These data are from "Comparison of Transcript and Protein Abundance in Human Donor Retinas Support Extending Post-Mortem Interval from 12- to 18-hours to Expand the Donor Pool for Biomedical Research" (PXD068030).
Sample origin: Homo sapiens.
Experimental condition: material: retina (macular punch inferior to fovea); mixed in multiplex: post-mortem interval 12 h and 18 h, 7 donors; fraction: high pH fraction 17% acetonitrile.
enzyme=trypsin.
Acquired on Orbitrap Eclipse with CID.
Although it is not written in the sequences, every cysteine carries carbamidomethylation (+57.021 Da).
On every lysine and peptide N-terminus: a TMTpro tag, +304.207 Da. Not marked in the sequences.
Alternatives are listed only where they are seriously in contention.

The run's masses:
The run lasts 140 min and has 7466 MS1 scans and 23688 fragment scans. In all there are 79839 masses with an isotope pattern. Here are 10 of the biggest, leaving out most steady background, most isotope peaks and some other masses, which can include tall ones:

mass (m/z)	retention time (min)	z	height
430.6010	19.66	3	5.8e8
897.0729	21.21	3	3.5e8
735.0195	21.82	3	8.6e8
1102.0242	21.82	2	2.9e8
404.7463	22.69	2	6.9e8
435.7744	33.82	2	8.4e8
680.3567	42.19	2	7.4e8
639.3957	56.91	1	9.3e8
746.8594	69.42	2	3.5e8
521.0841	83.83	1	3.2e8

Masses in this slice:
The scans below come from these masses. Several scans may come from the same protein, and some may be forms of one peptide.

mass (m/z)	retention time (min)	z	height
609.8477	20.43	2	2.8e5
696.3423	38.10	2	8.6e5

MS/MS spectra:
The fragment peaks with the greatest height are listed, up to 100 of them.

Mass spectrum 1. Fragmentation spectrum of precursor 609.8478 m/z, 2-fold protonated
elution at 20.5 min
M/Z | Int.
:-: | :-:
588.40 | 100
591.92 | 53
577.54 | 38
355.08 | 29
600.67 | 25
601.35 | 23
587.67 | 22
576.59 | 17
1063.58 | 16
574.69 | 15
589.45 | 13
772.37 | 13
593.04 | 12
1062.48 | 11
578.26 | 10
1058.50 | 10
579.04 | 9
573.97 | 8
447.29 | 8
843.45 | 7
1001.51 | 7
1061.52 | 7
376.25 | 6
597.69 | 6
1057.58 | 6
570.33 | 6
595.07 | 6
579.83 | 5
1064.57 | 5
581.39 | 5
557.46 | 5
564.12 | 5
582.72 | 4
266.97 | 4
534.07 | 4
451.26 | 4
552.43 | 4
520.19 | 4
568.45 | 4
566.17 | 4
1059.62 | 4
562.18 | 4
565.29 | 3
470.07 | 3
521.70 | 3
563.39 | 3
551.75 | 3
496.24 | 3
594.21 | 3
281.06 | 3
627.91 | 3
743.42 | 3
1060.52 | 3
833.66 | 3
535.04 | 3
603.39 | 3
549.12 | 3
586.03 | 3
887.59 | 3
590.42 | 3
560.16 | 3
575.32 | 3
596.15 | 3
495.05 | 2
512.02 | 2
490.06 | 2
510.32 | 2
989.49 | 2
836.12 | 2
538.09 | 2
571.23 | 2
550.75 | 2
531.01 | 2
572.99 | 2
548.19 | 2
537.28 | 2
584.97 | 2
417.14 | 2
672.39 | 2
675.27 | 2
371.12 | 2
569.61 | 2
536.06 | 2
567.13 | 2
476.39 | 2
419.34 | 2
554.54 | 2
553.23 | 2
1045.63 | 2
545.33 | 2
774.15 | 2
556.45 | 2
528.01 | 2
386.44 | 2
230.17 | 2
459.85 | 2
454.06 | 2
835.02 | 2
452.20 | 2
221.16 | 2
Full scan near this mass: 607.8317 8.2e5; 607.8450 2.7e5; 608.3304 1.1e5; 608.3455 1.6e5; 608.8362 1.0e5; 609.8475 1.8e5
Assignment: AAPGAAGSR[Deamidated]R
Conf.: very weak
What each peak is:
376.25: b1
447.29: b2
601.35: b4
672.39: b5
743.42: b6
843.45: y9

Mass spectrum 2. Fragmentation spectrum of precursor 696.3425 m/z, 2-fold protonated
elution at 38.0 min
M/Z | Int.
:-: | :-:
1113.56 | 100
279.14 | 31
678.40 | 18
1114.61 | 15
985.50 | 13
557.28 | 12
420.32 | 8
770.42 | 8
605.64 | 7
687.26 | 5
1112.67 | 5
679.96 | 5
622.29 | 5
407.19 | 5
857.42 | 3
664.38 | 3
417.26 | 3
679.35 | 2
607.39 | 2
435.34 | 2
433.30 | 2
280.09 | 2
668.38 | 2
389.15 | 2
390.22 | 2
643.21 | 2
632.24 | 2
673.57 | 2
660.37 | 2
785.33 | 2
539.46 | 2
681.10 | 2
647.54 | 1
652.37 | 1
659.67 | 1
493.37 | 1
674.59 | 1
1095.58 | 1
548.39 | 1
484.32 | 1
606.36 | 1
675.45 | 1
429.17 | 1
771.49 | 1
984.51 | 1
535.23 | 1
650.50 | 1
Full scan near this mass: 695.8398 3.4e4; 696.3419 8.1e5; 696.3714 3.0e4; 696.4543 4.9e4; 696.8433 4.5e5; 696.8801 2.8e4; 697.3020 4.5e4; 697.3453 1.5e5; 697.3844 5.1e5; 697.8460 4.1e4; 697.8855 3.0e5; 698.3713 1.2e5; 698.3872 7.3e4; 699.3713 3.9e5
Assignment: QSSYSQQPY
Conf.: strong
What each peak is:
279.14: y2
407.19: y3
622.29: y5
770.42: b4
785.33: y6
857.42: b5
985.50: b6
1095.58: b7-18
1113.56: b7

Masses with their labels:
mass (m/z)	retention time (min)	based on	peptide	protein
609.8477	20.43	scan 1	AAPGAAGSR[Deamidated]R (only a guess)	H1-10, if the peptide is right
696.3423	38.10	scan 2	QSSYSQQPY	TAF15